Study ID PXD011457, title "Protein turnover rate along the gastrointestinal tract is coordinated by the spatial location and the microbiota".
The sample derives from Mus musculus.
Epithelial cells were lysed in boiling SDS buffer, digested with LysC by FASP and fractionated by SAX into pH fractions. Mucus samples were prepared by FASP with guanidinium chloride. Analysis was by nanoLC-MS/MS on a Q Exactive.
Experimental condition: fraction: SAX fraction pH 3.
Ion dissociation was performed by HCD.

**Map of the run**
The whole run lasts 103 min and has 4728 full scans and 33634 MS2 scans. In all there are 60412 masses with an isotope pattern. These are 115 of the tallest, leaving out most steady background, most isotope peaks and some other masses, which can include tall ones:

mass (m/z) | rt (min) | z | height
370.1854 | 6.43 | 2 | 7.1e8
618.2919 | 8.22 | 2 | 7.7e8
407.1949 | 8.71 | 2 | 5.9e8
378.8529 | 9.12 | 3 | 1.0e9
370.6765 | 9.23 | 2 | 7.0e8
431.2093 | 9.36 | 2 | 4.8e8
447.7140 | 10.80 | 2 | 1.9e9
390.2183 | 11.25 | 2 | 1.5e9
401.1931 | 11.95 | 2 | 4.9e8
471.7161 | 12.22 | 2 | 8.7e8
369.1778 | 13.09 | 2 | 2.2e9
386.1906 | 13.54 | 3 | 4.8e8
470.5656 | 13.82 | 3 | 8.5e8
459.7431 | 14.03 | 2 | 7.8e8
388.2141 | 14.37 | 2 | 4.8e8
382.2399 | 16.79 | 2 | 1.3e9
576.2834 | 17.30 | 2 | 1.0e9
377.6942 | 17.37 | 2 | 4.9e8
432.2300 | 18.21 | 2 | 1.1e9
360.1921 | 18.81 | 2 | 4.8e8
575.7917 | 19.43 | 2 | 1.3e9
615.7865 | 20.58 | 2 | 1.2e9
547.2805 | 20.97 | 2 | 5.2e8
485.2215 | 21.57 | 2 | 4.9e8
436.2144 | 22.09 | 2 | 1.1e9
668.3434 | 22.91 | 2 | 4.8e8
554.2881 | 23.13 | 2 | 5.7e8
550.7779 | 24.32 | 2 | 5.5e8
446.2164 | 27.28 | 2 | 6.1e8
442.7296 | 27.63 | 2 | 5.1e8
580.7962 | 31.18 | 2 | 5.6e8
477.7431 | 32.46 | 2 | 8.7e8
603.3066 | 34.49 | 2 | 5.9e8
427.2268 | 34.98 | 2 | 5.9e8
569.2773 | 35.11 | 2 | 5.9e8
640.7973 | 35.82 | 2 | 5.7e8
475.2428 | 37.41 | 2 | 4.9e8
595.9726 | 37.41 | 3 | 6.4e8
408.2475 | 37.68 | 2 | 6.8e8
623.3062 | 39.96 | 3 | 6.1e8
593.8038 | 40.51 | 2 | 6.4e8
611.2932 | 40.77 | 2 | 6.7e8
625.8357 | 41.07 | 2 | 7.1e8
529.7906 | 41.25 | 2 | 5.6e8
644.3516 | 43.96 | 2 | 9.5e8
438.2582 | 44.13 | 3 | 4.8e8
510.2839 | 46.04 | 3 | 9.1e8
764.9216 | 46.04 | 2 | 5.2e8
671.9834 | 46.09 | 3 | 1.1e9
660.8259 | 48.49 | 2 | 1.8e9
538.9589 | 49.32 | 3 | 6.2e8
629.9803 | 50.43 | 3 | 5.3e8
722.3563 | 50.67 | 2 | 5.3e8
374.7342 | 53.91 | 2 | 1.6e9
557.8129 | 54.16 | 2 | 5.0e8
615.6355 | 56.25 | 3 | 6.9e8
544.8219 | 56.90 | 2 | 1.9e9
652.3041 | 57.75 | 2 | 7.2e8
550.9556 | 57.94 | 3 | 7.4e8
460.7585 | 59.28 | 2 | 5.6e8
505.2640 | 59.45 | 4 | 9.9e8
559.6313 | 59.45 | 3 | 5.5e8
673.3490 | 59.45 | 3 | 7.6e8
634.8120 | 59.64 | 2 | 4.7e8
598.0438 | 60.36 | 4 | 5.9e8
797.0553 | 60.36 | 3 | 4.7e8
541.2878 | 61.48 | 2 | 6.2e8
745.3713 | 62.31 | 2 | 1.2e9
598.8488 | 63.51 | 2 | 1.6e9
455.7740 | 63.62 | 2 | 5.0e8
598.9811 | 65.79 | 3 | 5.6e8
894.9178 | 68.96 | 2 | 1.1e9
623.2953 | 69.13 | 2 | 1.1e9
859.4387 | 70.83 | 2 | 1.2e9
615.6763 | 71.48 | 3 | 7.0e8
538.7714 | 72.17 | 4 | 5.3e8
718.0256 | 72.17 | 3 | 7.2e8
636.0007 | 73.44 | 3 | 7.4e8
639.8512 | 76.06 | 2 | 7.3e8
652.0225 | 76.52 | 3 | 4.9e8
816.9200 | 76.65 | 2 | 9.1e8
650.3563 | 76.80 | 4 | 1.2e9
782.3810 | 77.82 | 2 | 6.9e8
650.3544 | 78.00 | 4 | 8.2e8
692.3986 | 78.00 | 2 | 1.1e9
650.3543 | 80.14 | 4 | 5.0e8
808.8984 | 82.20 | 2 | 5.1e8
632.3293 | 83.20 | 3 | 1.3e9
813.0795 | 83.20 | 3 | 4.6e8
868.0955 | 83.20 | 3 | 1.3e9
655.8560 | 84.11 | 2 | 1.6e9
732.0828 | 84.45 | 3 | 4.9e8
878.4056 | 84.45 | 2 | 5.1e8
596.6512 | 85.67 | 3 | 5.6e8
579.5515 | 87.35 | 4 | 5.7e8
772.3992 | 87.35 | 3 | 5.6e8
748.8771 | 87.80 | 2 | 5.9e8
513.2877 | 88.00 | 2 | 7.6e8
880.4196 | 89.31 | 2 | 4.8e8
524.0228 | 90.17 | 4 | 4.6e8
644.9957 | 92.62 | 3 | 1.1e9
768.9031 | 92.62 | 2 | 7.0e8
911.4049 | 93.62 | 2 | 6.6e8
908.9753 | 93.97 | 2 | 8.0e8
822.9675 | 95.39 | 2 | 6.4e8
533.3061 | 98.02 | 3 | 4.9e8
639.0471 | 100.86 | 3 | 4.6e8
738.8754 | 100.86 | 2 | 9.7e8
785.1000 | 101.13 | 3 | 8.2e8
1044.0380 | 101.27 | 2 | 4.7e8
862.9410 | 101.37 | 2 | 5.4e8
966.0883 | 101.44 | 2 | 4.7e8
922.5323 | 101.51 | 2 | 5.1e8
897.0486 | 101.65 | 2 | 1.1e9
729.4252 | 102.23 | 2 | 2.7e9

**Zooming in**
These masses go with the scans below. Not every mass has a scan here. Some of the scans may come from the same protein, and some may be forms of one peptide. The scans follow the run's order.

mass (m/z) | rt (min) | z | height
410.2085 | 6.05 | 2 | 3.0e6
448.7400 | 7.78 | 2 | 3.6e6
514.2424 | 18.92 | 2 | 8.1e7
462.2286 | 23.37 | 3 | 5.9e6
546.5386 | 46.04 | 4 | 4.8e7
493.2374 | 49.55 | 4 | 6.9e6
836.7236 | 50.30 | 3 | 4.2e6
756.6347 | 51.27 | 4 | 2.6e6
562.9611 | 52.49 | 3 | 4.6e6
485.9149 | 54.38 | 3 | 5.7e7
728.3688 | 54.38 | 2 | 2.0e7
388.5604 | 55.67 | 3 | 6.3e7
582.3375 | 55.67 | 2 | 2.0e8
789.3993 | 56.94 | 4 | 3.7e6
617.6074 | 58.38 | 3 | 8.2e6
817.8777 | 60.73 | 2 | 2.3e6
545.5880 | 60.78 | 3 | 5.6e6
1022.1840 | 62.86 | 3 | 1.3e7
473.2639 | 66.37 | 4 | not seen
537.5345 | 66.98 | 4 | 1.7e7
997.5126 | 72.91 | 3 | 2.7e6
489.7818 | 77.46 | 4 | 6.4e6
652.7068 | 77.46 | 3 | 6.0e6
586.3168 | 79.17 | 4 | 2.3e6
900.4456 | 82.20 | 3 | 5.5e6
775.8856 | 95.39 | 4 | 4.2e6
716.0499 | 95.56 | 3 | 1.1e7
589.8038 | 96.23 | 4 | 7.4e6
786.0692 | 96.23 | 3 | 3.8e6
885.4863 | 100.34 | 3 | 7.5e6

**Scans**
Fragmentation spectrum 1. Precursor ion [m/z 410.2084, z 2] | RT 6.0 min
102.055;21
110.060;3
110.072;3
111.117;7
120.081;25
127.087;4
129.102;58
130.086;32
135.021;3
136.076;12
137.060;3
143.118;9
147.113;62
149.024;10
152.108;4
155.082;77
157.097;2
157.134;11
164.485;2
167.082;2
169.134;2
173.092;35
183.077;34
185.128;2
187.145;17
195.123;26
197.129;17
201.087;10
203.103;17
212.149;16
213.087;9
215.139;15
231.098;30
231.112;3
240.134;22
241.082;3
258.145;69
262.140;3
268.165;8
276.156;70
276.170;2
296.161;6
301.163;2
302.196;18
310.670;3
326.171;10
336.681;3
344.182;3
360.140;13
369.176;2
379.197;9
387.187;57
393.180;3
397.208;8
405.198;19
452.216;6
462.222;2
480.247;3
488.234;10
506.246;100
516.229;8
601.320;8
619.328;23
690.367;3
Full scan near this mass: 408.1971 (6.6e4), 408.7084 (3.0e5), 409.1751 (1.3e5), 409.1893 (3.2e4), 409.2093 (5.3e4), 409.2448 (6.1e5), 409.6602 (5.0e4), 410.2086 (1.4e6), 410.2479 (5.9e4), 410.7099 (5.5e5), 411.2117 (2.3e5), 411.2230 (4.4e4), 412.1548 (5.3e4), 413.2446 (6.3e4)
Possible sequences:
- EALTEEK	secure
Source protein: Ubiquitin-like modifier-activating enzyme 1 (Uba1, Q02053)
Labelled peaks: 147.113: y1+, 276.156: y2+, 405.198: y3+, 506.246: y4+, 619.328: y5+, 690.367: y6+, 201.087: b2+, 129.102: y1-H2O+, 130.086: y1-NH3+, 258.145: y2-H2O+, 387.187: y3-H2O+, 488.234: y4-H2O+, 601.320: y5-H2O+, 301.163: y5-H2O++, 336.681: y6-H2O++, 183.077: b2-H2O+, 296.161: b3-H2O+, 397.208: b4-H2O+, 102.055: a1+, 173.092: a2+, 157.134: int AL-CO, 185.128: int AL, 187.145: int LT-CO, 197.129: int LT-H2O, 203.103: int TE-CO, 213.087: int TE-H2O, 215.139: int LT, 231.098: int TE, 326.171: int LTE-H2O, 344.182: int LTE, 360.140: int TEE

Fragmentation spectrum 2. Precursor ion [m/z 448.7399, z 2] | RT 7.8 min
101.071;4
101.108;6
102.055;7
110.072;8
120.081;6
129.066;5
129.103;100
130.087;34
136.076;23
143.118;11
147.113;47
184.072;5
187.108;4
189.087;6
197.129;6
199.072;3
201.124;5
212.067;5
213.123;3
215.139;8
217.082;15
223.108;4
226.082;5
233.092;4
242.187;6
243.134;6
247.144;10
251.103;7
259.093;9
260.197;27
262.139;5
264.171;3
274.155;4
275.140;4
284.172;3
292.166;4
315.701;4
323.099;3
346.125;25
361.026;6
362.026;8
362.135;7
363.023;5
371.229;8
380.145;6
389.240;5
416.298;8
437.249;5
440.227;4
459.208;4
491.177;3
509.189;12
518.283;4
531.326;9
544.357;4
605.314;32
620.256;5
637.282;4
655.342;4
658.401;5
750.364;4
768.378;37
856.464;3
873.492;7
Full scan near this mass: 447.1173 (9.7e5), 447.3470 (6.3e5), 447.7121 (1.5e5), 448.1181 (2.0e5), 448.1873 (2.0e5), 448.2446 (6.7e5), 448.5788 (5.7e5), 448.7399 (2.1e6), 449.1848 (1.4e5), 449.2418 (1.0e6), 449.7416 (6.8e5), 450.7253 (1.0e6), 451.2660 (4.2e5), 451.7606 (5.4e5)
Possible sequences:
- KYSEELK	secure
Source protein: Pre-mRNA-splicing regulator WTAP (Wtap, Q9ER69)
Labelled peaks: 147.113: y1+, 260.197: y2+, 389.240: y3+, 518.283: y4+, 605.314: y5+, 768.378: y6+, 292.166: b2+, 637.282: b5+, 750.364: b6+, 129.103: y1-H2O+, 130.087: y1-NH3+, 242.187: y2-H2O+, 371.229: y3-H2O+, 274.155: b2-H2O+, 275.140: b2-NH3+, 620.256: b5-NH3+, 101.108: a1+, 264.171: a2+, 440.227: p-NH3++, 346.125: int SEE, 362.135: int YSE-H2O, 380.145: int YSE, 459.208: int SEEL, 509.189: int YSEE, 102.055: imm(E), 136.076: imm(Y)

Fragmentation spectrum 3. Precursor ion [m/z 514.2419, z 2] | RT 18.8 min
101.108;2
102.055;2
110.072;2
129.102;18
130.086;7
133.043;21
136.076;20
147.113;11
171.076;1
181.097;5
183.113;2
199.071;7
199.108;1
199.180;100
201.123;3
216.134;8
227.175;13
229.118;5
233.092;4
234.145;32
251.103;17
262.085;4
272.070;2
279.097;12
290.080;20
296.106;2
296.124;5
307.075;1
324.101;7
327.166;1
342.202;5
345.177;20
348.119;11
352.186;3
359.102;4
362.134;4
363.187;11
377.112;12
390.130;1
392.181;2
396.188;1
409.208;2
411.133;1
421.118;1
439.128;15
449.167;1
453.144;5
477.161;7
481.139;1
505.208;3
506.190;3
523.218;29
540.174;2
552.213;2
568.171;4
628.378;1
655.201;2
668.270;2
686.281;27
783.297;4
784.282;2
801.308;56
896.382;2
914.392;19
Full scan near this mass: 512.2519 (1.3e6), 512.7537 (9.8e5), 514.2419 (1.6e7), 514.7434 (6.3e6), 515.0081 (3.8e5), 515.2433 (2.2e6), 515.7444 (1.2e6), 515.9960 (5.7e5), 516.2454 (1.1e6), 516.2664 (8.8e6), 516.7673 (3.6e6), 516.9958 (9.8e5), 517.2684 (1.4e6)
Possible sequences:
- LLDYC[Carbamidomethyl]ESK	secure
Source protein: Aldo-keto reductase family 1 member C13 (Akr1c13, Q8VC28)
Labelled peaks: 147.113: y1+, 234.145: y2+, 363.187: y3+, 523.218: y4+, 686.281: y5+, 801.308: y6+, 914.392: y7+, 227.175: b2+, 342.202: b3+, 129.102: y1-H2O+, 130.086: y1-NH3+, 216.134: y2-H2O+, 345.177: y3-H2O+, 505.208: y4-H2O+, 506.190: y4-NH3+, 668.270: y5-H2O+, 783.297: y6-H2O+, 784.282: y6-NH3+, 896.382: y7-H2O+, 199.180: a2+, 201.123: int LD-CO, 229.118: int LD, 251.103: int DY-CO, 262.085: int C[Carbamidomethyl]E-CO, 272.070: int C[Carbamidomethyl]E-H2O, 279.097: int DY, 290.080: int C[Carbamidomethyl]E, 296.106: int YC[Carbamidomethyl]-CO, 324.101: int YC[Carbamidomethyl], 359.102: int C[Carbamidomethyl]ES-H2O, 377.112: int C[Carbamidomethyl]ES, 392.181: int LDY, 439.128: int DYC[Carbamidomethyl], 453.144: int YC[Carbamidomethyl]E, 540.174: int YC[Carbamidomethyl]ES, 552.213: int LDYC[Carbamidomethyl], 568.171: int DYC[Carbamidomethyl]E, 101.108: imm(K), 102.055: imm(E), 133.043: imm(C(cam)), 136.076: imm(Y)

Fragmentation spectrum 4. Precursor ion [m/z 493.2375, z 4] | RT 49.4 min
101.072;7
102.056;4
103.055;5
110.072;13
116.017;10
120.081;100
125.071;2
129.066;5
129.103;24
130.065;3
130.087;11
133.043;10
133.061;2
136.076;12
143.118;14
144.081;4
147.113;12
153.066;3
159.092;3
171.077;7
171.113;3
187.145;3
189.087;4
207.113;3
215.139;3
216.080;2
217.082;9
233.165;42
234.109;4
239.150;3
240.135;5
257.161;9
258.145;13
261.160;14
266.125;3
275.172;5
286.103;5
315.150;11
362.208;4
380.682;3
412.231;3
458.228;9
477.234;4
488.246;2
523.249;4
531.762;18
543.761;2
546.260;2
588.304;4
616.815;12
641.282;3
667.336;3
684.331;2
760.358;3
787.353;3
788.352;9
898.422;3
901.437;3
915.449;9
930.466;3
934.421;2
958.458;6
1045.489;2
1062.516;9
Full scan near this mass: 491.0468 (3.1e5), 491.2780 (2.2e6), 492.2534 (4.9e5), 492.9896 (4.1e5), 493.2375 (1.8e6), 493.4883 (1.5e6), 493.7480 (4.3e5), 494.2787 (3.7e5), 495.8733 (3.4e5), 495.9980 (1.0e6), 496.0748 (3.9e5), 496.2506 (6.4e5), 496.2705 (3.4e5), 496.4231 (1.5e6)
Possible sequences:
- FITDC[Carbamidomethyl]TGLFSERMHQK	secure
Source protein: E3 UFM1-protein ligase 1 (Ufl1, Q8CCJ3)
Labelled peaks: 147.113: y1+, 275.172: y2+, 412.231: y3+, 915.449: y7+, 458.228: y7++, 1062.516: y8+, 531.762: y8++, 588.304: y9++, 616.815: y10++, 667.336: y11++, 261.160: b2+, 362.208: b3+, 477.234: b4+, 129.103: y1-H2O+, 130.087: y1-NH3+, 257.161: y2-H2O+, 258.145: y2-NH3+, 898.422: y7-NH3+, 1045.489: y8-NH3+, 523.249: y8-NH3++, 233.165: a2+, 143.118: int GL-CO, 171.113: int GL, 187.145: int IT-CO, 189.087: int TD-CO, 215.139: int IT, 217.082: int TD, 266.125: int HQ, 101.072: imm(Q), 102.056: imm(E), 110.072: imm(H), 120.081: imm(F), 133.043: imm(C(cam))

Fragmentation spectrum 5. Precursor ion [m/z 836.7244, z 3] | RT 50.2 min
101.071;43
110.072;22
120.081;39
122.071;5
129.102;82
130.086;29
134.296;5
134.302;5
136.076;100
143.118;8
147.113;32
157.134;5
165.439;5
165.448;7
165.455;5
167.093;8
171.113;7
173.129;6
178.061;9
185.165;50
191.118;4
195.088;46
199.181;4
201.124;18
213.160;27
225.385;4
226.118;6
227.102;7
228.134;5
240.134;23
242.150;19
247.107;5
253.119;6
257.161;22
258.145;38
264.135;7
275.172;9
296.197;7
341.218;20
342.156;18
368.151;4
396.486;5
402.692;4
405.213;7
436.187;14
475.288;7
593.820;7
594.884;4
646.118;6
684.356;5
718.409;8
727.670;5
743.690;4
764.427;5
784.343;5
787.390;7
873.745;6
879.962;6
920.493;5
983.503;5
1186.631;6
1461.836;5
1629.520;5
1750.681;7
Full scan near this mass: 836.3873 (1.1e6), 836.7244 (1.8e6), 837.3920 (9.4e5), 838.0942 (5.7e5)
Possible sequences: unknown

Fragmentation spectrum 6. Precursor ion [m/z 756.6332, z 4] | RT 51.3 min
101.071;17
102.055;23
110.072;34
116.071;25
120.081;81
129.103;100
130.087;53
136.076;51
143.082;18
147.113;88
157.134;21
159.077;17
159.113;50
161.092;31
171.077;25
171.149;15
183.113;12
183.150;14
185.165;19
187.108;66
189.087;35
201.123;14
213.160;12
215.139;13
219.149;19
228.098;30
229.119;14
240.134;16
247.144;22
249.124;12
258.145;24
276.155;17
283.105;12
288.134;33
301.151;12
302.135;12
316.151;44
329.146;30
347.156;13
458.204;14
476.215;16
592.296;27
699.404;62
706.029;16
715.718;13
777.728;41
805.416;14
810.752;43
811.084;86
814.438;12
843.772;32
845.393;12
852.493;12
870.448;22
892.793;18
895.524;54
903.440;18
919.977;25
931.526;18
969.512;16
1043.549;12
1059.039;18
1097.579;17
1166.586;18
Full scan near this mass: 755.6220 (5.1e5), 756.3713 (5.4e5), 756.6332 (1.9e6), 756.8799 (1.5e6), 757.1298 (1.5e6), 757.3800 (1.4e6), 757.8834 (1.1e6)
Possible sequences:
- STGTFVVSQPLN[Deamidated]YRGGARVEPVDASGTEK	uncertain
- STGTFVVSQPLNYRGGAR[Deamidated]VEPVDASGTEK	outside chance
Source protein: 4-trimethylaminobutyraldehyde dehydrogenase (Aldh9a1, Q9JLJ2), if the peptide is right
Labelled peaks under the best match: 147.113: y1+, 276.155: y2+, 592.296: y6+, 903.440: y9+, 1059.039: y20++, 1166.586: y22++, 811.084: y23+++, 189.087: b2+, 347.156: b4+, 129.103: y1-H2O+, 130.087: y1-NH3+, 258.145: y2-H2O+, 288.134: y6-NH3++, 171.077: b2-H2O+, 228.098: b3-H2O+, 329.146: b4-H2O+, 476.215: b5-H2O+, 161.092: a2+, 101.071: imm(Q), 102.055: imm(E), 120.081: imm(F), 136.076: imm(Y)

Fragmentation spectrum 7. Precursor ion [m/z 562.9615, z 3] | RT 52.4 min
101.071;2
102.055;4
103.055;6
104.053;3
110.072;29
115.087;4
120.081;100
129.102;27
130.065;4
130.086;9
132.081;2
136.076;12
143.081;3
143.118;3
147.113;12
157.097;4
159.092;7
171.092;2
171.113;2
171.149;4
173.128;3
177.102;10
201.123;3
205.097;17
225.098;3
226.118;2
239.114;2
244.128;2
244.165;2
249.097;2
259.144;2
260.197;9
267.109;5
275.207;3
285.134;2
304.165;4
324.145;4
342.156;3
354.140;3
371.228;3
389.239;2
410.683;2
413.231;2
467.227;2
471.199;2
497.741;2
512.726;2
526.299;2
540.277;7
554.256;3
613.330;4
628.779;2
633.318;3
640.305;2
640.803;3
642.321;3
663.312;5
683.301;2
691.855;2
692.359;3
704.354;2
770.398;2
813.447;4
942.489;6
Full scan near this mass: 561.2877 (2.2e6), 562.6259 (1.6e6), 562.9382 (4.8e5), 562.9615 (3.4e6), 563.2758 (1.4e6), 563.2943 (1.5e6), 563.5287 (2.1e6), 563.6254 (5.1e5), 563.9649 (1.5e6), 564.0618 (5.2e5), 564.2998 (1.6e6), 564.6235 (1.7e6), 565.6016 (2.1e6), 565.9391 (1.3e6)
Possible sequences: no confident match

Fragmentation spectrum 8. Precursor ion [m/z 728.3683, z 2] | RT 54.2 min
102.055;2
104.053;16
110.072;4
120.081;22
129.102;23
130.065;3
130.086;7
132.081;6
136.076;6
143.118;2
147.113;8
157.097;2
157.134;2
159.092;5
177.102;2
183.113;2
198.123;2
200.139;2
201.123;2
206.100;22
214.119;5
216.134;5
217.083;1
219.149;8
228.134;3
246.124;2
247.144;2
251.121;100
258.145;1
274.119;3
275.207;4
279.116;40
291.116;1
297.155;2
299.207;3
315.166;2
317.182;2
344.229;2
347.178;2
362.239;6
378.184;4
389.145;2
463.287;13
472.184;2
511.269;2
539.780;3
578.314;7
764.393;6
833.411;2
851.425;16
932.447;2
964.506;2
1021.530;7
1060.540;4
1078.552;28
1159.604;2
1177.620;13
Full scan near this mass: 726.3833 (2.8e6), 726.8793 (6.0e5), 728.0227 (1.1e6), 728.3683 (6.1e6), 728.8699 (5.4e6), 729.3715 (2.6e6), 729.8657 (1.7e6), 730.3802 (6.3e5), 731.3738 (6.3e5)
Possible sequences:
- MFVGGLSWDTSKK	secure
Source protein: Heterogeneous nuclear ribonucleoprotein A/B (Hnrnpab, Q99020)
Labelled peaks: 147.113: y1+, 275.207: y2+, 362.239: y3+, 463.287: y4+, 578.314: y5+, 764.393: y6+, 851.425: y7+, 964.506: y8+, 1021.530: y9+, 511.269: y9++, 1078.552: y10+, 539.780: y10++, 1177.620: y11+, 279.116: b2+, 378.184: b3+, 129.102: y1-H2O+, 130.086: y1-NH3+, 344.229: y3-H2O+, 833.411: y7-H2O+, 1060.540: y10-H2O+, 1159.604: y11-H2O+, 251.121: a2+, 157.097: int VG, 183.113: int LS-H2O, 198.123: int SK-H2O, 201.123: int LS, 214.119: int VGG, 216.134: int SK, 217.083: int DT, 219.149: int FV-CO, 228.134: int GGL, 246.124: int SW-CO, 247.144: int FV, 258.145: int GLS, 274.119: int SW, 315.166: int GGLS, 317.182: int TSK, 389.145: int SWD, 104.053: imm(M), 120.081: imm(F), 159.092: imm(W)

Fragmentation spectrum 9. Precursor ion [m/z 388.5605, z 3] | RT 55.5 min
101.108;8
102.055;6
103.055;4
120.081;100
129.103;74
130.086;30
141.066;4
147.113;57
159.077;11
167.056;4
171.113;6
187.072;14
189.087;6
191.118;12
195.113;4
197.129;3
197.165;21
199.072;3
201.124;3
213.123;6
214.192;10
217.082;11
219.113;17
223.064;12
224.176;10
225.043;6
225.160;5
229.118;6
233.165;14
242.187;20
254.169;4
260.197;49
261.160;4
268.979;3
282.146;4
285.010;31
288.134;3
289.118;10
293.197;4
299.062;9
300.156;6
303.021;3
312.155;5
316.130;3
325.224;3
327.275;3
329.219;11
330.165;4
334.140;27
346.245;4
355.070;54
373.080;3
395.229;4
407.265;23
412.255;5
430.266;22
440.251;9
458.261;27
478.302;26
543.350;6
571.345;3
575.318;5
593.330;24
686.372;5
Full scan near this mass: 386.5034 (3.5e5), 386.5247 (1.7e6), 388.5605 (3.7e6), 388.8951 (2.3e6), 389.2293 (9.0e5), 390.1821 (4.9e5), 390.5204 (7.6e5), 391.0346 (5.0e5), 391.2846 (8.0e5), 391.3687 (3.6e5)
Possible sequences:
- KISELDAFLK	secure
Source protein: Proteasome activator complex subunit 1 (Psme1, P97371)
Labelled peaks: 147.113: y1+, 260.197: y2+, 407.265: y3+, 478.302: y4+, 593.330: y5+, 242.187: b2+, 329.219: b3+, 458.261: b4+, 571.345: b5+, 686.372: b6+, 129.103: y1-H2O+, 130.086: y1-NH3+, 575.318: y5-H2O+, 224.176: b2-H2O+, 225.160: b2-NH3+, 440.251: b4-H2O+, 101.108: a1+, 214.192: a2+, 430.266: a4+, 543.350: a5+, 159.077: int DA-CO, 187.072: int DA, 189.087: int SE-CO, 191.118: int AF-CO, 199.072: int SE-H2O, 201.124: int IS, 217.082: int SE, 219.113: int AF, 229.118: int LD, 233.165: int FL-CO, 261.160: int FL, 300.156: int LDA, 312.155: int ISE-H2O, 330.165: int ISE, 334.140: int DAF, 102.055: imm(E), 120.081: imm(F)

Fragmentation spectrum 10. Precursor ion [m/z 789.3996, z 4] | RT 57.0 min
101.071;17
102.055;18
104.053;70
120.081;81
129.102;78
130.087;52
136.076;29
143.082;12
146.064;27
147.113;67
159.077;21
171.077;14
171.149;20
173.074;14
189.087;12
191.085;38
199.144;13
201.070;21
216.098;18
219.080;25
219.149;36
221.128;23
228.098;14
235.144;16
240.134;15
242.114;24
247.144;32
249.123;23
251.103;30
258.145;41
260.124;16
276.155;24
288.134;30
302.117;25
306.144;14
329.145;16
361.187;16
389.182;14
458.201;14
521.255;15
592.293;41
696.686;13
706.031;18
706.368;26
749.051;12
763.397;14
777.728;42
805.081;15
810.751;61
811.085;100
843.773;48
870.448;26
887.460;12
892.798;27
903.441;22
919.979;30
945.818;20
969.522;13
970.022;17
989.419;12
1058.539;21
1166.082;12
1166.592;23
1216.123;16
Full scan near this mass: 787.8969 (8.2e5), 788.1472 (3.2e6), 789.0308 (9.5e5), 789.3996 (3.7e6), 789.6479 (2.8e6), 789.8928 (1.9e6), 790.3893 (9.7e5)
Possible sequences:
- MSTGTFVVSQPLNYRGGARVEPVDASGTEK as its M+1 isotope	probable
Source protein: 4-trimethylaminobutyraldehyde dehydrogenase (Aldh9a1, Q9JLJ2)
Labelled peaks: 147.113: y1+, 276.155: y2+, 521.255: y5+, 592.293: y6+, 903.441: y9+, 1058.539: y20++, 706.031: y20+++, 1166.082: y22++, 777.728: y22+++, 810.751: y23+++, 843.773: y24+++, 892.798: y25+++, 219.080: b2+, 129.102: y1-H2O+, 130.087: y1-NH3+, 258.145: y2-H2O+, 288.134: y6-NH3++, 201.070: b2-H2O+, 302.117: b3-H2O+, 191.085: a2+, 159.077: int TG, 171.077: int ST-H2O, 171.149: int VV-CO, 189.087: int ST, 199.144: int VV, 216.098: int SQ, 219.149: int FV-CO, 221.128: int TF-CO, 242.114: int TGT-H2O, 247.144: int FV, 249.123: int TF, 260.124: int TGT, 306.144: int GTF, 101.071: imm(Q), 102.055: imm(E), 104.053: imm(M), 120.081: imm(F), 136.076: imm(Y), 706.368: y20+++ 13C, 811.085: y23+++ 13C, 1166.592: y22++ 13C

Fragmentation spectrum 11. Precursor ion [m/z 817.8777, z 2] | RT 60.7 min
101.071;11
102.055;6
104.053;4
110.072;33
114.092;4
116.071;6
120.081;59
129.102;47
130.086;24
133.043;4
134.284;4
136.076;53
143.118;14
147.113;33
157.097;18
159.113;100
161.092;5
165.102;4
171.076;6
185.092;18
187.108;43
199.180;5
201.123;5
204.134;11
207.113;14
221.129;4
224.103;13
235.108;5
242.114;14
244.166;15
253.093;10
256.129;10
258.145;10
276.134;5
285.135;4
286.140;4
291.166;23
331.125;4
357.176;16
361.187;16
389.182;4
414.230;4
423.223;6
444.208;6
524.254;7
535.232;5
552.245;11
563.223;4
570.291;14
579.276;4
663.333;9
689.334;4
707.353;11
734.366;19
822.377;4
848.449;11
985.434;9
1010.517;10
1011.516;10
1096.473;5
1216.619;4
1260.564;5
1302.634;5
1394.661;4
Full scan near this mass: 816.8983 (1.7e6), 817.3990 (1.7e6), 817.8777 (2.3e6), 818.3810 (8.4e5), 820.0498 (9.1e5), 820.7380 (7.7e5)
Possible sequences:
- SVSTFQYDHFFEK	secure
Source protein: 5-aminolevulinate synthase, non-specific, mitochondrial (Alas1, Q8VC19)
Labelled peaks: 147.113: y1+, 423.223: y3+, 570.291: y4+, 707.353: y5+, 822.377: y6+, 985.434: y7+, 1260.564: y9+, 187.108: b2+, 129.102: y1-H2O+, 130.086: y1-NH3+, 258.145: y2-H2O+, 689.334: y5-H2O+, 1096.473: y8-NH3+, 256.129: b3-H2O+, 357.176: b4-H2O+, 159.113: a2+, 253.093: int DH, 276.134: int FQ, 285.135: int HF, 563.223: int YDHF, 101.071: imm(Q), 102.055: imm(E), 110.072: imm(H), 120.081: imm(F), 136.076: imm(Y)
Another precursor seems to contribute: YAPSGFYIASGDISGK/2 at m/z 816.90, with 204.134: y2+, 235.108: b2+, 291.166: y3+, 663.333: y7+, 734.366: y8+, 1010.517: y10+

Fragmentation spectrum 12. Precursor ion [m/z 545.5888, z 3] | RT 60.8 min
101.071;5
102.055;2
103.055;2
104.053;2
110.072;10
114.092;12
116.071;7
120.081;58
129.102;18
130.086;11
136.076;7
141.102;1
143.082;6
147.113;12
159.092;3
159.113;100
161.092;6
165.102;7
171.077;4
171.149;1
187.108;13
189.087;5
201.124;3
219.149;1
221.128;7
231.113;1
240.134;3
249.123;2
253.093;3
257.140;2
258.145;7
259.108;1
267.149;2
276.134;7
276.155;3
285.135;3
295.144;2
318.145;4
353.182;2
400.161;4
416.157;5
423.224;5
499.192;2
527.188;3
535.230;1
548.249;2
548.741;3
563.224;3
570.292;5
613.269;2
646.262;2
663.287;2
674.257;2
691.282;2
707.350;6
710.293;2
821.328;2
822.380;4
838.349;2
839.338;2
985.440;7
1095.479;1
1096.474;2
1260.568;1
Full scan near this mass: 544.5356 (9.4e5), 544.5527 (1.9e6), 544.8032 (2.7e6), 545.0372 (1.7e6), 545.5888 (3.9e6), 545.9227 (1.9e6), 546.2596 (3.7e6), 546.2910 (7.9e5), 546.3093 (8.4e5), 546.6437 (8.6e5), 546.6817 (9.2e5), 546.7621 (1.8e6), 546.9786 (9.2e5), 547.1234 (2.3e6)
Same neutral mass as scan 11, in a different charge state and at about the same time. Shared peaks include scan 11's b2+, y1+, y3+, y4+, y5+, y6+, y7+ and y9+.
Possible sequences:
- SVSTFQYDHFFEK	secure
Source protein: 5-aminolevulinate synthase, non-specific, mitochondrial (Alas1, Q8VC19)
Labelled peaks: 147.113: y1+, 276.155: y2+, 423.224: y3+, 570.292: y4+, 707.350: y5+, 822.380: y6+, 985.440: y7+, 1260.568: y9+, 187.108: b2+, 129.102: y1-H2O+, 130.086: y1-NH3+, 258.145: y2-H2O+, 1095.479: y8-H2O+, 1096.474: y8-NH3+, 548.249: y8-H2O++, 548.741: y8-NH3++, 159.113: a2+, 161.092: int ST-CO, 171.077: int ST-H2O, 189.087: int ST, 221.128: int TF-CO, 231.113: int TF-H2O, 249.123: int TF, 253.093: int DH, 257.140: int HF-CO, 267.149: int FF-CO, 276.134: int FQ, 285.135: int HF, 295.144: int FF, 400.161: int DHF, 416.157: int YDH, 563.224: int YDHF, 101.071: imm(Q), 102.055: imm(E), 110.072: imm(H), 120.081: imm(F), 136.076: imm(Y)

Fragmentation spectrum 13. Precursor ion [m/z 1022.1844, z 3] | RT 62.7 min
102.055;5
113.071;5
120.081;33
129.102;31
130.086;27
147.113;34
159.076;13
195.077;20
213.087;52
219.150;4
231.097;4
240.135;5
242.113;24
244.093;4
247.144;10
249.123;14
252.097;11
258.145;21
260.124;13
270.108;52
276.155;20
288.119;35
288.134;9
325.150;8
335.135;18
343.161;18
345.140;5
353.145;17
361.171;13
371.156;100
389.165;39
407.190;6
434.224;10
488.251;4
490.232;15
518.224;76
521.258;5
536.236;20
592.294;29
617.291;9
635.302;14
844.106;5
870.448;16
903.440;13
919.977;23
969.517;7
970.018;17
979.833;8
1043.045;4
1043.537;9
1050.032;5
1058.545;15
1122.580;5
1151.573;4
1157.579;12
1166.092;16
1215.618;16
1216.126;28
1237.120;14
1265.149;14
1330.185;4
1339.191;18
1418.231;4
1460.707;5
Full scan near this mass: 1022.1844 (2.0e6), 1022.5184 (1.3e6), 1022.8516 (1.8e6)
Possible sequences:
- [Acetyl]-STGTFVVSQPLNYRGGARVEPVDASGTEK	secure
Source protein: 4-trimethylaminobutyraldehyde dehydrogenase (Aldh9a1, Q9JLJ2)
Labelled peaks: 147.113: y1+, 276.155: y2+, 434.224: y4+, 521.258: y5+, 592.294: y6+, 903.440: y9+, 1058.545: y20++, 1122.580: y21++, 1166.092: y22++, 1215.618: y23++, 1265.149: y24++, 231.097: b2+, 288.119: b3+, 389.165: b4+, 536.236: b5+, 635.302: b6+, 1237.120: b23++, 129.102: y1-H2O+, 130.086: y1-NH3+, 258.145: y2-H2O+, 288.134: y6-NH3++, 1050.032: y20-NH3++, 1157.579: y22-NH3++, 1330.185: y25-NH3++, 213.087: b2-H2O+, 270.108: b3-H2O+, 371.156: b4-H2O+, 518.224: b5-H2O+, 617.291: b6-H2O+, 102.055: a1+, 260.124: a3+, 361.171: a4+, 159.076: int TG, 219.150: int FV-CO, 247.144: int FV, 249.123: int TF, 407.190: int TGTF, 488.251: int PLNY, 120.081: imm(F), 1216.126: y23++ 13C

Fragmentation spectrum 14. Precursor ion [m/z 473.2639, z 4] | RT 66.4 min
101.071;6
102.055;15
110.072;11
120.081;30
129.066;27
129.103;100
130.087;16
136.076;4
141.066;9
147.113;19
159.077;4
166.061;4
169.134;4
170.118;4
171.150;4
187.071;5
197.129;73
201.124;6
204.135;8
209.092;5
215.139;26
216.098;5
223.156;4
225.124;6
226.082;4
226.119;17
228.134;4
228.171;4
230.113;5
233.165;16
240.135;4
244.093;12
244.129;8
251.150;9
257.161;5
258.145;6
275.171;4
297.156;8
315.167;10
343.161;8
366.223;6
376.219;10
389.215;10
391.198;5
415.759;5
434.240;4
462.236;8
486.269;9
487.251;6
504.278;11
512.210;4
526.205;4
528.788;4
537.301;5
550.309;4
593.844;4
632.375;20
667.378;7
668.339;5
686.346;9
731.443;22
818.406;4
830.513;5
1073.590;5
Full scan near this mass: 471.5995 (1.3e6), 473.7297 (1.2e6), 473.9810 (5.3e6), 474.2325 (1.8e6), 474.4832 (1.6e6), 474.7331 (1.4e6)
Possible sequences:
- EIADKFINEVVKQTQK	secure
Source protein: 4-trimethylaminobutyraldehyde dehydrogenase (Aldh9a1, Q9JLJ2)
Labelled peaks: 147.113: y1+, 275.171: y2+, 376.219: y3+, 504.278: y4+, 632.375: y5+, 731.443: y6+, 366.223: y6++, 830.513: y7+, 415.759: y7++, 1073.590: y9+, 537.301: y9++, 593.844: y10++, 667.378: y11++, 129.103: y1-H2O+, 130.087: y1-NH3+, 257.161: y2-H2O+, 258.145: y2-NH3+, 486.269: y4-H2O+, 487.251: y4-NH3+, 244.129: y4-NH3++, 528.788: y9-NH3++, 225.124: b2-H2O+, 686.346: b6-H2O+, 102.055: a1+, 215.139: a2+, 315.167: int ADK, 343.161: int NEV, 391.198: int DKF, 462.236: int ADKF, 101.071: imm(Q), 120.081: imm(F)

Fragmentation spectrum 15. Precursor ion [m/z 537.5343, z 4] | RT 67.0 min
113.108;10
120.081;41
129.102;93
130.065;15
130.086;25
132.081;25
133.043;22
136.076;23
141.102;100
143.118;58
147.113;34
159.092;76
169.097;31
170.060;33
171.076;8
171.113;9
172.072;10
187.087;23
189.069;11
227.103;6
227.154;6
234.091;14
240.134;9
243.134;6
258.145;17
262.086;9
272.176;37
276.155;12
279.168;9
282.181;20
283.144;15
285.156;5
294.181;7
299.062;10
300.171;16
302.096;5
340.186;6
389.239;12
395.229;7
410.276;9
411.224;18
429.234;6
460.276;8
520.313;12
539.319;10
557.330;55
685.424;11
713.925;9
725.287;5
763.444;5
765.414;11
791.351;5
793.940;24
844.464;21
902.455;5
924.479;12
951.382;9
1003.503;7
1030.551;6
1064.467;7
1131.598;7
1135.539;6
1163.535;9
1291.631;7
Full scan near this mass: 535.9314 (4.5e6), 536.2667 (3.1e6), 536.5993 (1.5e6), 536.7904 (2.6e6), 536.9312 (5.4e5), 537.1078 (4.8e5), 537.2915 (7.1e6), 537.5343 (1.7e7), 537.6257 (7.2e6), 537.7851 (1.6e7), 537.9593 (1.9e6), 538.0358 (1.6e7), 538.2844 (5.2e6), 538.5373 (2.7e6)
Possible sequences:
- LWC[Carbamidomethyl]TC[Carbamidomethyl]FRPELVKPALEK	probable
Source protein: Aldo-keto reductase family 1 member C13 (Akr1c13, Q8VC28)
Labelled peaks: 147.113: y1+, 276.155: y2+, 389.239: y3+, 460.276: y4+, 557.330: y5+, 279.168: y5++, 685.424: y6+, 713.925: y12++, 793.940: y13++, 844.464: y14++, 924.479: y15++, 300.171: b2+, 129.102: y1-H2O+, 130.086: y1-NH3+, 258.145: y2-H2O+, 539.319: y5-H2O+, 272.176: a2+, 282.181: int PAL, 340.186: int PEL, 410.276: int KPAL, 411.224: int PALE, 120.081: imm(F), 133.043: imm(C(cam)), 159.092: imm(W)

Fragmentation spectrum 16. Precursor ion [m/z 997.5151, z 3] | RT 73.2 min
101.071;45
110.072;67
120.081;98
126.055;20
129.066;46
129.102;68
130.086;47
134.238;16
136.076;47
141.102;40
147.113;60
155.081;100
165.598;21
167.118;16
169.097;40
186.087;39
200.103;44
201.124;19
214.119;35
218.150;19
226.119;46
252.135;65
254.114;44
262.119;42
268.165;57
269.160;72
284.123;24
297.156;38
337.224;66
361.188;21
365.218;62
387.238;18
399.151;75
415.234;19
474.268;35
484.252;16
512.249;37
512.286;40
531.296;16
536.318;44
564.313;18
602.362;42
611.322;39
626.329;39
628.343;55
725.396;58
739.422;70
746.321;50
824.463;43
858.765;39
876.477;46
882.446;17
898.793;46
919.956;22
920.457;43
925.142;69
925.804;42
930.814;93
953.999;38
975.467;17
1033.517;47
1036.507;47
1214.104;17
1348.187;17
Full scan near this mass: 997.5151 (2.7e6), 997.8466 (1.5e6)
Possible sequences:
- AGAPPGLFNVVQGGAATGQFLC[Carbamidomethyl]HHREVAK as its M+1 isotope	favoured
- AGAPPGLFN[Deamidated]VVQGGAATGQFLC[Carbamidomethyl]HHREVAK	outside chance
Source protein: 4-trimethylaminobutyraldehyde dehydrogenase (Aldh9a1, Q9JLJ2)
Labelled peaks under the best match: 147.113: y1+, 218.150: y2+, 602.362: y5+, 739.422: y6+, 876.477: y7+, 1036.507: y8+, 919.956: y17++, 1033.517: y19++, 930.814: y26+++, 129.066: b2+, 200.103: b3+, 297.156: b4+, 564.313: b7+, 129.102: y1-H2O+, 130.086: y1-NH3+, 201.124: y2-NH3+, 882.446: y16-H2O++, 975.467: y18-NH3++, 101.071: a2+, 269.160: a4+, 536.318: a7+, 186.087: int GGA, 226.119: int GAP, 252.135: int PPG, 268.165: int PGL, 361.188: int FNV, 365.218: int PPGL, 415.234: int PGLF, 474.268: int LFNV, 512.286: int PPGLF, 626.329: int PPGLFN, 628.343: int PGLFNV, 110.072: imm(H), 120.081: imm(F), 920.457: y17++ 13C

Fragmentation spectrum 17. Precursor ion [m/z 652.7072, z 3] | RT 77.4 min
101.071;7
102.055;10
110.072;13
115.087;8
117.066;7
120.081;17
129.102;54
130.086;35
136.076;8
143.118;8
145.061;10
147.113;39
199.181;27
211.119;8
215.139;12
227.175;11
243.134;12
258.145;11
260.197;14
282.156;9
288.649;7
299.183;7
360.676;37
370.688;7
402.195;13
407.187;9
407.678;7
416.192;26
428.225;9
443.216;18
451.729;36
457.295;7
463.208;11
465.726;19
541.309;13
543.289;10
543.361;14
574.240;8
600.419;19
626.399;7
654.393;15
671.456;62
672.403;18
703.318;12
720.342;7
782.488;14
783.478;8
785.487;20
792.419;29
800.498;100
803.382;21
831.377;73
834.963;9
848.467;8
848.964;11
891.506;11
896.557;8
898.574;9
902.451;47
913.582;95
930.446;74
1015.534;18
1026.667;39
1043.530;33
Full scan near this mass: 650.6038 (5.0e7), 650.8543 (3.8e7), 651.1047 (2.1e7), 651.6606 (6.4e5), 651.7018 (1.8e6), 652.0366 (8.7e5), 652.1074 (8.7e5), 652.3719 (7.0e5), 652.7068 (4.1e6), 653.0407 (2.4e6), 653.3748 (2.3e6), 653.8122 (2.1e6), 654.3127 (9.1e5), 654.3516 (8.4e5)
Possible sequences:
- SGLERC[Carbamidomethyl]QVLLEAARIIK	secure
Source protein: 4-trimethylaminobutyraldehyde dehydrogenase (Aldh9a1, Q9JLJ2)
Labelled peaks: 147.113: y1+, 260.197: y2+, 600.419: y5+, 671.456: y6+, 800.498: y7+, 913.582: y8+, 457.295: y8++, 1026.667: y9+, 145.061: b2+, 258.145: b3+, 543.289: b5+, 703.318: b6+, 831.377: b7+, 416.192: b7++, 930.446: b8+, 465.726: b8++, 1043.530: b9+, 792.419: b14++, 848.964: b15++, 129.102: y1-H2O+, 130.086: y1-NH3+, 782.488: y7-H2O+, 783.478: y7-NH3+, 896.557: y8-NH3+, 407.187: b7-H2O++, 407.678: b7-NH3++, 117.066: a2+, 803.382: a7+, 902.451: a8+, 1015.534: a9+, 199.181: int LL-CO, 215.139: int LE-CO, 227.175: int LL, 243.134: int LE, 299.183: int AAR, 428.225: int EAAR, 574.240: int ERC[Carbamidomethyl]Q, 101.071: imm(Q), 102.055: imm(E)

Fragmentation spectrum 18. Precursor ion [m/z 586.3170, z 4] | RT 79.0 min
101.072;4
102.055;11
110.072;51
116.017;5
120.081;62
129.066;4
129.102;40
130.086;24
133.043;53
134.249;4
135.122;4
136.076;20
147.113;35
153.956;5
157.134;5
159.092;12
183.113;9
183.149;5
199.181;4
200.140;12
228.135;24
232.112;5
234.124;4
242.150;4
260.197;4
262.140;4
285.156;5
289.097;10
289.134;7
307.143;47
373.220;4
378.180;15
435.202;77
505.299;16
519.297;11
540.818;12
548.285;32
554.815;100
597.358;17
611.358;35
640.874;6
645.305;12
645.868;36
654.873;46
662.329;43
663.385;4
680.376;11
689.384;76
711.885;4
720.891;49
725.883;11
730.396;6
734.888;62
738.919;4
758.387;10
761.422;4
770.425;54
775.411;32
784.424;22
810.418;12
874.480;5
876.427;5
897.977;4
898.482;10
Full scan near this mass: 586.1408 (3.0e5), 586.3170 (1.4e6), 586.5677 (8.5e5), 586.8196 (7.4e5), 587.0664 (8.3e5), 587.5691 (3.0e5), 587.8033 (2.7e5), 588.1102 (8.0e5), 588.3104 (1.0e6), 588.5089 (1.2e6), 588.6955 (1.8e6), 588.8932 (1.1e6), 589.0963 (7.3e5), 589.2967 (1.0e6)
Possible sequences:
- ADRSRLQPIALSC[Carbamidomethyl]VLNIGAC[Carbamidomethyl]K	secure
Source protein: Peptidyl-prolyl cis-trans isomerase D (Ppid, Q9CR16)
Labelled peaks: 147.113: y1+, 307.143: y2+, 378.180: y3+, 435.202: y4+, 548.285: y5+, 662.329: y6+, 775.411: y7+, 874.480: y8+, 519.297: b9++, 554.815: b10++, 611.358: b11++, 654.873: b12++, 734.888: b13++, 784.424: b14++, 897.977: b16++, 129.102: y1-H2O+, 130.086: y1-NH3+, 289.134: y2-H2O+, 645.305: y6-NH3+, 758.387: y7-NH3+, 810.418: b7-NH3+, 645.868: b12-H2O++, 725.883: b13-H2O++, 129.066: int GA, 200.140: int LN-CO, 228.135: int LN, 242.150: int LQ, 285.156: int NIG, 289.097: int GAC[Carbamidomethyl], 101.072: imm(Q), 133.043: imm(C(cam))

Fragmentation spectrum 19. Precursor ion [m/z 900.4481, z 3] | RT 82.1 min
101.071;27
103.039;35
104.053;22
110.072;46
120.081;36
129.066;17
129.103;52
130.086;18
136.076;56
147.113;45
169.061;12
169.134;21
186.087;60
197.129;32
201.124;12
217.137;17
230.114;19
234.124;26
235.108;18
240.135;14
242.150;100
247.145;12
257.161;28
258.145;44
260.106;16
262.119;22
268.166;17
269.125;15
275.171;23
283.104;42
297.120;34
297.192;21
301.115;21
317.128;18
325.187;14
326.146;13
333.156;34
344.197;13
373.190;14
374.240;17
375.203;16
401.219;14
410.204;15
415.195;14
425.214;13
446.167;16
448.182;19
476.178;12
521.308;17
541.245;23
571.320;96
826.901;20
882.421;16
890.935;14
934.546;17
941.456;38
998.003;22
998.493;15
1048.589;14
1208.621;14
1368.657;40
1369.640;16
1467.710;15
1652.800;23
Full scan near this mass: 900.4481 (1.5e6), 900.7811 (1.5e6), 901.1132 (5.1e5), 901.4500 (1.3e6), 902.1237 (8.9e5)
Possible sequences:
- GALMANFLTQGQVC[Carbamidomethyl]C[Carbamidomethyl]NGTRVFVQK	secure
Source protein: 4-trimethylaminobutyraldehyde dehydrogenase (Aldh9a1, Q9JLJ2)
Labelled peaks: 147.113: y1+, 275.171: y2+, 374.240: y3+, 521.308: y4+, 934.546: y8+, 1048.589: y9+, 1208.621: y10+, 1368.657: y11+, 1467.710: y12+, 1652.800: y14+, 826.901: y14++, 890.935: y15++, 941.456: y16++, 998.003: y17++, 129.066: b2+, 242.150: b3+, 373.190: b4+, 129.103: y1-H2O+, 130.086: y1-NH3+, 257.161: y2-H2O+, 258.145: y2-NH3+, 882.421: y15-NH3++, 541.245: b6-NH3+, 101.071: a2+, 317.128: int MAN, 333.156: int ANF, 375.203: int NFL, 415.195: int TQGQ, 104.053: imm(M), 120.081: imm(F)

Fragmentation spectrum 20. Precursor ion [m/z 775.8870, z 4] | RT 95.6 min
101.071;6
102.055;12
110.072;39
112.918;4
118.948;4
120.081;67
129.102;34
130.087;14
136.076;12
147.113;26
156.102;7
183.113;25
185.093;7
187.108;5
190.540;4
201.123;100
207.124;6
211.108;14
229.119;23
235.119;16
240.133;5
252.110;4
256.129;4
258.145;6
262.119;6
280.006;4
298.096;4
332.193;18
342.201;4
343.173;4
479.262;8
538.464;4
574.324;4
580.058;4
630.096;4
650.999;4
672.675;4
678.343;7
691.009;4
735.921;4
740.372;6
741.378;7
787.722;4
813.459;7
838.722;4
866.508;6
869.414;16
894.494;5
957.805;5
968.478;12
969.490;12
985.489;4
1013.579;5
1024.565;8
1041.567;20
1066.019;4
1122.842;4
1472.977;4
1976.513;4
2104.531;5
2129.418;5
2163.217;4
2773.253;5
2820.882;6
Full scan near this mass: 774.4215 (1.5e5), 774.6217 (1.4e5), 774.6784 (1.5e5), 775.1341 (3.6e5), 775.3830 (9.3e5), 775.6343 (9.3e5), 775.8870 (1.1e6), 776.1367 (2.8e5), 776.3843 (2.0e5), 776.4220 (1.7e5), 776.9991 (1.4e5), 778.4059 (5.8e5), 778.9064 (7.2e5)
Possible sequences:
- EVLADRPLFPHVLC[Carbamidomethyl]HNYAVEFNFGQK	probable
Source protein: a variant or close relative of Heterogeneous nuclear ribonucleoprotein U (Hnrnpu, Q8VEK3)
Labelled peaks: 147.113: y1+, 332.193: y3+, 479.262: y4+, 240.133: y4++, 740.372: y6+, 869.414: y7+, 968.478: y8+, 229.119: b2+, 342.201: b3+, 894.494: b8+, 1041.567: b9+, 787.722: b20+++, 985.489: b25+++, 129.102: y1-H2O+, 130.087: y1-NH3+, 258.145: y2-NH3+, 211.108: b2-H2O+, 102.055: a1+, 201.123: a2+, 866.508: a8+, 1013.579: a9+, 207.124: int PH-CO, 235.119: int PH, 252.110: int HN, 262.119: int FN, 298.096: int C[Carbamidomethyl]H, 343.173: int ADR, 101.071: imm(Q), 110.072: imm(H), 120.081: imm(F), 136.076: imm(Y), 969.490: y8+ 13C

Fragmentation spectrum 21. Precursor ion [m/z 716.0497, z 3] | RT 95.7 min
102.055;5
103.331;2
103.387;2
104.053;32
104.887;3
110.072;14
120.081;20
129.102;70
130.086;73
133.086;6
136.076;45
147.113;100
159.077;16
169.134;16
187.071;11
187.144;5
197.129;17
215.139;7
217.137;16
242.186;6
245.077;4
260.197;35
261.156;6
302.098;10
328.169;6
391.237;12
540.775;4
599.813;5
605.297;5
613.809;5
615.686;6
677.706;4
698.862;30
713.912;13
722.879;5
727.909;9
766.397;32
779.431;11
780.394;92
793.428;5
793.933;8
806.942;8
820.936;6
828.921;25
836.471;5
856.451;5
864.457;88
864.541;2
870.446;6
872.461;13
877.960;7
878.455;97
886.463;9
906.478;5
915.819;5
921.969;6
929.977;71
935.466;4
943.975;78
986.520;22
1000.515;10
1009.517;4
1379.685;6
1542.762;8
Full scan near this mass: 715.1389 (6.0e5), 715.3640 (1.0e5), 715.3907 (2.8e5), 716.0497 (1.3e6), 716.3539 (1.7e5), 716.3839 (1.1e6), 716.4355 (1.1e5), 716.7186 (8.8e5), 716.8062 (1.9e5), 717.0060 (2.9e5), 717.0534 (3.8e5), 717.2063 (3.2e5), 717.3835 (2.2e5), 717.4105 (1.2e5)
Possible sequences:
- DADEAVRIAREIGYPVMIK	secure
Source protein: Propionyl-CoA carboxylase alpha chain, mitochondrial (Pcca, Q91ZA3)
Labelled peaks: 147.113: y1+, 260.197: y2+, 391.237: y3+, 615.686: y16+++, 677.706: y18+++, 187.071: b2+, 302.098: b3+, 613.809: b11++, 698.862: b13++, 780.394: b14++, 828.921: b15++, 878.455: b16++, 943.975: b17++, 1000.515: b18++, 129.102: y1-H2O+, 130.086: y1-NH3+, 242.186: y2-H2O+, 540.775: b10-NH3++, 605.297: b11-NH3++, 1379.685: b13-NH3+, 1542.762: b14-NH3+, 935.466: b17-NH3++, 159.077: a2+, 169.134: int PV-CO, 197.129: int PV, 245.077: int DE, 328.169: int PVM, 102.055: imm(E), 104.053: imm(M), 136.076: imm(Y)

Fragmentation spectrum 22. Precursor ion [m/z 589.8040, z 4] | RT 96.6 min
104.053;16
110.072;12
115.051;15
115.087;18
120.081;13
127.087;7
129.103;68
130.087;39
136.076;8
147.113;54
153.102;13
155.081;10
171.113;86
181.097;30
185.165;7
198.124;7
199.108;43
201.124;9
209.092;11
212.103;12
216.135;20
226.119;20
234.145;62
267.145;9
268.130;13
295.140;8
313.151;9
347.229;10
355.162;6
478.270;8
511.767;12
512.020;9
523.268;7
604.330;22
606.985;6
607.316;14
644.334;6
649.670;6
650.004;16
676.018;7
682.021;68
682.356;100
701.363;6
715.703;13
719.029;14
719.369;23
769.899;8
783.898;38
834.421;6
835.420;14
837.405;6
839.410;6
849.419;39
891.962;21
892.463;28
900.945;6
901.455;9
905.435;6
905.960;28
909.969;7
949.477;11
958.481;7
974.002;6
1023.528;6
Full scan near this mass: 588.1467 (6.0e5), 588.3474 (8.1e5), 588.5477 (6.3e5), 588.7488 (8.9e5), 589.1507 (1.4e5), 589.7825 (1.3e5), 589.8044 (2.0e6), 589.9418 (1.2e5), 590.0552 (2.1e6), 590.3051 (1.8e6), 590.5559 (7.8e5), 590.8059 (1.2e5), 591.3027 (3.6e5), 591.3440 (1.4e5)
Possible sequences:
- GGPTPQEAIQRLRDTEEMLSK	secure
Source protein: Charged multivesicular body protein 4b (Chmp4b, Q9D8B3)
Labelled peaks: 147.113: y1+, 234.145: y2+, 347.229: y3+, 478.270: y4+, 607.316: y5+, 837.405: y7+, 909.969: y15++, 606.985: y15+++, 974.002: y16++, 649.670: y16+++, 682.021: y17+++, 715.703: y18+++, 115.051: b2+, 212.103: b3+, 313.151: b4+, 129.103: y1-H2O+, 130.087: y1-NH3+, 216.135: y2-H2O+, 901.455: y15-NH3++, 295.140: b4-H2O+, 355.162: int PQE, 104.053: imm(M), 682.356: y17+++ 13C

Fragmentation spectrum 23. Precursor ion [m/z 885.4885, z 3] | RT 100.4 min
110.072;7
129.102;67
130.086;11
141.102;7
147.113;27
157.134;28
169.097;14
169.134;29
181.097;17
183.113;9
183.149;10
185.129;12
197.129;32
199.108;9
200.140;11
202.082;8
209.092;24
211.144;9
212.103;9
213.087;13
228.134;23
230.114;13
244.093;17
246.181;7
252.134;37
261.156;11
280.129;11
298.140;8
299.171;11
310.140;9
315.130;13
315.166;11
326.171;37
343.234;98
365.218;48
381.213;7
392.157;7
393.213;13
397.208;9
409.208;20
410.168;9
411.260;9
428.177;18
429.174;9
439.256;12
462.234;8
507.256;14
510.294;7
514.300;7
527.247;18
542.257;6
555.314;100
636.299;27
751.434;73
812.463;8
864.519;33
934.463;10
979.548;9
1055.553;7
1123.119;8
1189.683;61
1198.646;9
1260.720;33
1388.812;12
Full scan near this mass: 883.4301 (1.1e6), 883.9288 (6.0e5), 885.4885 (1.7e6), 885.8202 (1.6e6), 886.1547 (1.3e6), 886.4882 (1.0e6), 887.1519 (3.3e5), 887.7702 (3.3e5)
Possible sequences:
- EPALNEANLSNLKAPLDIPVPDPVK	probable
Source protein: Proteasome activator complex subunit 1 (Psme1, P97371)
Labelled peaks: 147.113: y1+, 246.181: y2+, 343.234: y3+, 555.314: y5+, 751.434: y7+, 864.519: y8+, 979.548: y9+, 1189.683: y11+, 1260.720: y12+, 1388.812: y13+, 298.140: b3+, 129.102: y1-H2O+, 130.086: y1-NH3+, 209.092: b2-H2O+, 280.129: b3-H2O+, 393.213: b4-H2O+, 507.256: b5-H2O+, 636.299: b6-H2O+, 934.463: b9-H2O+, 199.108: a2+, 141.102: int PA-CO, 157.134: int AL-CO, 169.097: int PA, 169.134: int PV-CO, 183.149: int PL-CO, 185.129: int AL, 197.129: int PV, 200.140: int KA, 202.082: int SN, 211.144: int PL, 213.087: int PD, 228.134: int LN, 244.093: int NE, 299.171: int ALN, 310.140: int PDP, 315.130: int NEA, 315.166: int NLS, 326.171: int PLD, 397.208: int APLD, 409.208: int PVPD, 429.174: int NEAN, 439.256: int PLDI

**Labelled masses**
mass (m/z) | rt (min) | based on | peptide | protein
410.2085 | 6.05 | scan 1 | EALTEEK | Uba1
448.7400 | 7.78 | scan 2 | KYSEELK | Wtap
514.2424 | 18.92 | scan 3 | LLDYC[Carbamidomethyl]ESK | Akr1c13
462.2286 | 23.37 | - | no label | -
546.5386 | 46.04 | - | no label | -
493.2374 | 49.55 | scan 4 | FITDC[Carbamidomethyl]TGLFSERMHQK | Ufl1
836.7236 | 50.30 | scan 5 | no label | -
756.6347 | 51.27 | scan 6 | STGTFVVSQPLN[Deamidated]YRGGARVEPVDASGTEK (uncertain) | Aldh9a1, if the peptide is right
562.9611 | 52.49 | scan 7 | no label | -
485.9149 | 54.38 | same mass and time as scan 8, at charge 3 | MFVGGLSWDTSKK | Hnrnpab
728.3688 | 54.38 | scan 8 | MFVGGLSWDTSKK | Hnrnpab
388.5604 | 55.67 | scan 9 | KISELDAFLK | Psme1
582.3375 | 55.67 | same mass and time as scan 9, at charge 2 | KISELDAFLK | Psme1
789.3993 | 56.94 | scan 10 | MSTGTFVVSQPLNYRGGARVEPVDASGTEK as its M+1 isotope | Aldh9a1
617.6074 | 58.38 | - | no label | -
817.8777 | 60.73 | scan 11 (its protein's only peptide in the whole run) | SVSTFQYDHFFEK | Alas1 (rests on one peptide)
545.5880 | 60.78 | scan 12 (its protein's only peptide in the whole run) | SVSTFQYDHFFEK | Alas1 (rests on one peptide)
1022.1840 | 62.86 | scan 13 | [Acetyl]-STGTFVVSQPLNYRGGARVEPVDASGTEK | Aldh9a1
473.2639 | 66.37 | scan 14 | EIADKFINEVVKQTQK | Aldh9a1
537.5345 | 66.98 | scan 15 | LWC[Carbamidomethyl]TC[Carbamidomethyl]FRPELVKPALEK | Akr1c13
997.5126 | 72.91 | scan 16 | AGAPPGLFNVVQGGAATGQFLC[Carbamidomethyl]HHREVAK as its M+1 isotope (uncertain) | Aldh9a1
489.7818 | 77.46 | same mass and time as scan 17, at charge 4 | SGLERC[Carbamidomethyl]QVLLEAARIIK | Aldh9a1
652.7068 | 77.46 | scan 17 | SGLERC[Carbamidomethyl]QVLLEAARIIK | Aldh9a1
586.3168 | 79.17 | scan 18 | ADRSRLQPIALSC[Carbamidomethyl]VLNIGAC[Carbamidomethyl]K | Ppid
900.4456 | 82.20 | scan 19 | GALMANFLTQGQVC[Carbamidomethyl]C[Carbamidomethyl]NGTRVFVQK | Aldh9a1
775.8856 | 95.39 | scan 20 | EVLADRPLFPHVLC[Carbamidomethyl]HNYAVEFNFGQK | a variant or close relative of Hnrnpu
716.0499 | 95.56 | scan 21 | DADEAVRIAREIGYPVMIK | Pcca
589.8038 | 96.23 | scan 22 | GGPTPQEAIQRLRDTEEMLSK | Chmp4b
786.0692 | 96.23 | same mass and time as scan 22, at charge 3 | GGPTPQEAIQRLRDTEEMLSK | Chmp4b
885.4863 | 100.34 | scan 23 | EPALNEANLSNLKAPLDIPVPDPVK | Psme1

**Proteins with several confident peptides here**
- Scans 3 and 15: 2 peptides of Aldo-keto reductase family 1 member C13 (Akr1c13, Q8VC28). These scans cover residues 85-101 and 202-209 of its 323 residues.
- Scans 9 and 23: 2 peptides of Proteasome activator complex subunit 1 (Psme1, P97371). These scans cover residues 36-70 of its 249 residues.
- Scans 10, 13, 14, 16, 17 and 19: 6 peptides of 4-trimethylaminobutyraldehyde dehydrogenase (Aldh9a1, Q9JLJ2). These scans cover residues 1-30, 69-85, 199-227 and 275-314 of its 494 residues. Scan 6 may belong here too.